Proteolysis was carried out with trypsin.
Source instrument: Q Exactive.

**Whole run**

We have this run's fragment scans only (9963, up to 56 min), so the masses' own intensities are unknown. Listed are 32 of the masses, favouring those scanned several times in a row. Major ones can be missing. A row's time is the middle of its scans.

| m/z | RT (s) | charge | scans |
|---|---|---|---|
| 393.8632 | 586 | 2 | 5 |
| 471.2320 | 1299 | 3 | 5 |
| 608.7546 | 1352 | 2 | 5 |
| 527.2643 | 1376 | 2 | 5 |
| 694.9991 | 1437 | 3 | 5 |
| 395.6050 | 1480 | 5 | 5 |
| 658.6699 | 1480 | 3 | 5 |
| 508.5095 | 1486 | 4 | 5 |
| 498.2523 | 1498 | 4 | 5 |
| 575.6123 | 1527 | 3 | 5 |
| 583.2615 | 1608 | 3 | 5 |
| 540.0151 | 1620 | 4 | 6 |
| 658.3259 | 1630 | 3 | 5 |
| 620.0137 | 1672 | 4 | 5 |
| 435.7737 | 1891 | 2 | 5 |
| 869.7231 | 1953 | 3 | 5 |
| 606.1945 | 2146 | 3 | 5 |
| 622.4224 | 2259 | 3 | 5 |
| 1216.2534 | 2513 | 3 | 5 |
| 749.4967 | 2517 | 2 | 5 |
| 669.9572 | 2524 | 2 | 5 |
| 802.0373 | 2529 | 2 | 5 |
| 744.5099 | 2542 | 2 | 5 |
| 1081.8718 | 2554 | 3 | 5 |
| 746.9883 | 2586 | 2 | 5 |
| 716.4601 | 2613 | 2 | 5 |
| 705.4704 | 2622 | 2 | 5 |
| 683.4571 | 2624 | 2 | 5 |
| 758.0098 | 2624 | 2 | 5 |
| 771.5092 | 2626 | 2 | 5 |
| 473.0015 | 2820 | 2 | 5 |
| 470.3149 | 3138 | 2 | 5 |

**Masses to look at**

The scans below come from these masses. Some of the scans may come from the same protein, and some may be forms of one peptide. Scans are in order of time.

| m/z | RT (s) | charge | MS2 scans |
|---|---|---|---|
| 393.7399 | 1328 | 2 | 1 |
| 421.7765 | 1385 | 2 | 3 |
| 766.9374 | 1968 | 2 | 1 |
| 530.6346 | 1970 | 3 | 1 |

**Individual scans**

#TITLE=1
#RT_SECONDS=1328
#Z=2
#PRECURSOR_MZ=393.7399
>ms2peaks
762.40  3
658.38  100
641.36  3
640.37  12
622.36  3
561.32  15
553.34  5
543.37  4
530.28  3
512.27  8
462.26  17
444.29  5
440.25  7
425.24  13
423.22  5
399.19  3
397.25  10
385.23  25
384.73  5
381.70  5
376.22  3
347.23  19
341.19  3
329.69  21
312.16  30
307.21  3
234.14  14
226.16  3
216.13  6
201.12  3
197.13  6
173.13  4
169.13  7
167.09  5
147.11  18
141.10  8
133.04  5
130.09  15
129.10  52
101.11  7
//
Possible peptides: {"KPVVTDK": "95%"}
Peak identities:
  101.11 a1
  129.10 y1-H2O
  130.09 y1-NH3
  147.11 y1
  169.13 internal PV-CO
  173.13 internal VT-CO
  197.13 internal PV
  201.12 internal VT
  226.16 b2
  307.21 b3-H2O
  329.69 y6^2+
  384.73 precursor-H2O^2+
  385.23 precursor-NH3^2+
  397.25 internal PVVT
  462.26 y4
  512.27 internal PVVTD
  561.32 y5
  622.36 b6-H2O
  640.37 b6
  658.38 y6

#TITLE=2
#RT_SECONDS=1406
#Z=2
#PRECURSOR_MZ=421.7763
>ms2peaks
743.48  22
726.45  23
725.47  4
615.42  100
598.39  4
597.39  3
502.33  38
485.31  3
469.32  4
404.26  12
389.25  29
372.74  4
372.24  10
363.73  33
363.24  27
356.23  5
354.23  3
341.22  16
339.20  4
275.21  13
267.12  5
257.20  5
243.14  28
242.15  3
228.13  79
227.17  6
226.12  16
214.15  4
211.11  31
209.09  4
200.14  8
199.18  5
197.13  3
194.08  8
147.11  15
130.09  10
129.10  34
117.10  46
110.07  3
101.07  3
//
Possible peptides: {"VQIINKK": "99%"}
Peak identities:
  101.07 imm. Q
  129.10 y1-H2O
  130.09 y1-NH3
  147.11 y1
  199.18 internal II-CO
  200.14 a2
  211.11 b2-NH3
  214.15 internal QI-CO
  227.17 internal II
  228.13 b2
  242.15 internal QI
  243.14 internal NK
  257.20 y2-H2O
  275.21 y2
  341.22 b3
  356.23 internal INK
  363.73 y6-NH3^2+
  372.24 y6^2+
  389.25 y3
  485.31 y4-NH3
  502.33 y4
  598.39 y5-NH3
  615.42 y5
  726.45 y6-NH3
  743.48 y6

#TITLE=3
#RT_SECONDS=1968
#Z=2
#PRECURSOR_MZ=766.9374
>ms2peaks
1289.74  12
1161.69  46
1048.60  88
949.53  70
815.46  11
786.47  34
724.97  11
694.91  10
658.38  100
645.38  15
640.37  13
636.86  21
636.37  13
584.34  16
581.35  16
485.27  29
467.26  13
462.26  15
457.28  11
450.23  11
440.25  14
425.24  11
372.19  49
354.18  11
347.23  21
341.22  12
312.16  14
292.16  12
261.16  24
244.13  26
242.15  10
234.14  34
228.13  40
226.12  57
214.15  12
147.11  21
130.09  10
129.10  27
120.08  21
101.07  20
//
Possible peptides: {"GSVQIVYKPVDLSK": "99%"}
Peak identities:
  101.07 imm. Q
  129.10 y1-H2O
  130.09 y1-NH3
  147.11 y1
  214.15 internal QI-CO
  226.12 b3-H2O
  228.13 internal VQ
  234.14 y2
  242.15 internal QI
  244.13 b3
  292.16 internal YK
  312.16 internal PVD
  341.22 internal VQI
  347.23 y3
  354.18 b4-H2O
  372.19 b4
  425.24 internal PVDL
  440.25 internal KPVD
  457.28 a5
  462.26 y4
  467.26 b5-H2O
  485.27 b5
  581.35 y10^2+
  584.34 b6
  636.37 y11-H2O^2+
  636.86 y11-NH3^2+
  640.37 y6-H2O
  645.38 y11^2+
  658.38 y6
  694.91 y12^2+
  786.47 y7
  949.53 y8
  1048.60 y9
  1161.69 y10
  1289.74 y11

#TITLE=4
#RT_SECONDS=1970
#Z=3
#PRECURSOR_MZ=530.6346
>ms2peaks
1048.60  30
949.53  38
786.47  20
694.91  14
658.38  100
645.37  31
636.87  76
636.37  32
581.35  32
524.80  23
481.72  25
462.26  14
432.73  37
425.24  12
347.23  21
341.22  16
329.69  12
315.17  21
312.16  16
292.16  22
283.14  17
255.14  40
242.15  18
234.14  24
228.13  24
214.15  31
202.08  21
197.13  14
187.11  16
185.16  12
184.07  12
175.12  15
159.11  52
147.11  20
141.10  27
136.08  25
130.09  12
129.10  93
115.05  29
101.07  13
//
Relative to scan 3, the neutral mass is about 57.02 Da heavier. The peaks in common include that scan's y4, y6, y7, y8, y9, y10^2+, y11^2+ and y12^2+.
Possible peptides: {"[Carbamidomethyl]-GSVQIVYKPVDLSK": "75%"}
Peak identities:
  101.07 imm. Q
  115.05 b1
  129.10 y1-H2O
  130.09 y1-NH3
  136.08 imm. Y
  147.11 y1
  159.11 internal SV-CO
  184.07 b2-H2O
  187.11 internal SV
  197.13 internal PV
  202.08 b2
  214.15 internal QI-CO
  228.13 internal VQ
  234.14 y2
  242.15 internal QI
  283.14 b3-H2O
  292.16 internal YK
  312.16 internal PVD
  315.17 internal SVQ
  329.69 y6^2+
  341.22 internal VQI
  347.23 y3
  425.24 internal PVDL
  462.26 y4
  524.80 y9^2+
  581.35 y10^2+
  636.37 y11-H2O^2+
  636.87 y11-NH3^2+
  645.37 y11^2+
  658.38 y6
  694.91 y12^2+
  786.47 y7
  949.53 y8
  1048.60 y9

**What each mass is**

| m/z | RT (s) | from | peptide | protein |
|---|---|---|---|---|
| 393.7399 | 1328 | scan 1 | KPVVTDK | - |
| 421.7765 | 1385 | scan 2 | VQIINKK | MAPT |
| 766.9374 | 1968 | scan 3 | GSVQIVYKPVDLSK | MAPT |
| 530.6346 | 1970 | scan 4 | [Carbamidomethyl]-GSVQIVYKPVDLSK (uncertain) | MAPT, if the peptide is right |

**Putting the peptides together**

- Scans 2 and 3: 2 peptides of Microtubule-associated protein tau (MAPT, P10636). These scans cover residues 592-598 and 621-634 of its 758 residues. Scan 4 may belong here too.